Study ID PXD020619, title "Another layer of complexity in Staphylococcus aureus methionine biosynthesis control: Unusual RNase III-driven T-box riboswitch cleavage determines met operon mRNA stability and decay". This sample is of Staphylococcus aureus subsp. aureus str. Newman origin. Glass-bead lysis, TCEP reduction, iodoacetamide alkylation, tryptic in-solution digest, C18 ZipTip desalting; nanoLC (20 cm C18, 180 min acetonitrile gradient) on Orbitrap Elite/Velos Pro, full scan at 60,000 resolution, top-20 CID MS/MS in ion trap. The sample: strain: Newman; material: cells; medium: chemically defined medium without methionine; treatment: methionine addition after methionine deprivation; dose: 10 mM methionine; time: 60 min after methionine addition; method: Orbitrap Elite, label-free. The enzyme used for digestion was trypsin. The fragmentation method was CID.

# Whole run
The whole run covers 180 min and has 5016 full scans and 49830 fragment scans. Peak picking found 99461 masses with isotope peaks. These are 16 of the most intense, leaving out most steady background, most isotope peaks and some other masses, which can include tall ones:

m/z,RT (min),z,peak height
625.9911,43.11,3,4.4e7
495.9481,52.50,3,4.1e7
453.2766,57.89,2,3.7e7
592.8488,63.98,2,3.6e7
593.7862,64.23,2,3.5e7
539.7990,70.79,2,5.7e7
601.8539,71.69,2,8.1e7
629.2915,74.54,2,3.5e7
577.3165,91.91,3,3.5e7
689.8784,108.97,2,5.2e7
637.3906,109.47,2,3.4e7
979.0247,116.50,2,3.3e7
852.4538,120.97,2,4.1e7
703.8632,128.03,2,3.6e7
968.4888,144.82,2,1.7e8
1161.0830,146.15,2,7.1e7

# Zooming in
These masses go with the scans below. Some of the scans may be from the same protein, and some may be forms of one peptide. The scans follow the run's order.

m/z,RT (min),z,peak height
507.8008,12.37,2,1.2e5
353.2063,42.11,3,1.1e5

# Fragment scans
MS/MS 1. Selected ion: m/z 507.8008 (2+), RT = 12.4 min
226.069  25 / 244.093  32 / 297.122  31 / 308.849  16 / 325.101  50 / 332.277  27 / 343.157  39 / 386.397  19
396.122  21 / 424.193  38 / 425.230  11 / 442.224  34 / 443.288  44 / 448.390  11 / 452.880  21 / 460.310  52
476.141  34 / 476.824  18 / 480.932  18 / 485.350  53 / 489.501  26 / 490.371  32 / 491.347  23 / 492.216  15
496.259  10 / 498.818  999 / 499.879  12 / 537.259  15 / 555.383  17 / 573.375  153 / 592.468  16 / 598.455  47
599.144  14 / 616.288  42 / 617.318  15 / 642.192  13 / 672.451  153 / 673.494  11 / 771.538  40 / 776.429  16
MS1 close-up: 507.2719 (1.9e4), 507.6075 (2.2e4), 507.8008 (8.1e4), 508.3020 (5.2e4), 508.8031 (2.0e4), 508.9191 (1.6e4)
Proposed sequence: ENVVLQK(cam)K
Estimated probability: 65%
Could also be: ENVVLQKK(cam) [5%]
The peaks do not settle the modification site.
Fragment matches (best match): 244.093 -> b2 | 343.157 -> b3 | 442.224 -> b4 | 443.288 -> y7(2+) | 498.818 -> prec-18(2+) | 573.375 -> y4 | 672.451 -> y5 | 771.538 -> y6

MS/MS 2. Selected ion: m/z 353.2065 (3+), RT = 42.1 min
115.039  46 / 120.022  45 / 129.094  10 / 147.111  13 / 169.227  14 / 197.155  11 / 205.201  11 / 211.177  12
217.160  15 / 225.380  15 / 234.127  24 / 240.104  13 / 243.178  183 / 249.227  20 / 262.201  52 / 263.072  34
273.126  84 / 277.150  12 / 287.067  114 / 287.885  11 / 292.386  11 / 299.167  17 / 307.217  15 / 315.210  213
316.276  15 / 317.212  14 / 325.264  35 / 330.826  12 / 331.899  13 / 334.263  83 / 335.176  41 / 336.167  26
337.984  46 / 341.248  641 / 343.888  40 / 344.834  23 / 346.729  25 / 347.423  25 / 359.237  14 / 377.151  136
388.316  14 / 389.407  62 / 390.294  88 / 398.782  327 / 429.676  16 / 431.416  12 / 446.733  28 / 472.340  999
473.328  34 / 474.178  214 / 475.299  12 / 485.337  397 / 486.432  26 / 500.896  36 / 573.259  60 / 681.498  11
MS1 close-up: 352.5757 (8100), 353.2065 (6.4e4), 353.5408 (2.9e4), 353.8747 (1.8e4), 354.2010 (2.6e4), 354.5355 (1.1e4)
Proposed sequence: GGFDPVPLKK
Estimated probability: 90%
Fragment matches: 147.111 -> y1 | 234.127 -> a3 | 243.178 -> y4(2+) | 341.248 -> y6(2+) | 377.151 -> b4 | 485.337 -> y4 | 573.259 -> b6

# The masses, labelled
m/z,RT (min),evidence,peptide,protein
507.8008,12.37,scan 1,ENVVLQK(cam)K (uncertain),"rplC, if the peptide is right"
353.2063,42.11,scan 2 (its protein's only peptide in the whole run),GGFDPVPLKK,SAV1795 (rests on one peptide)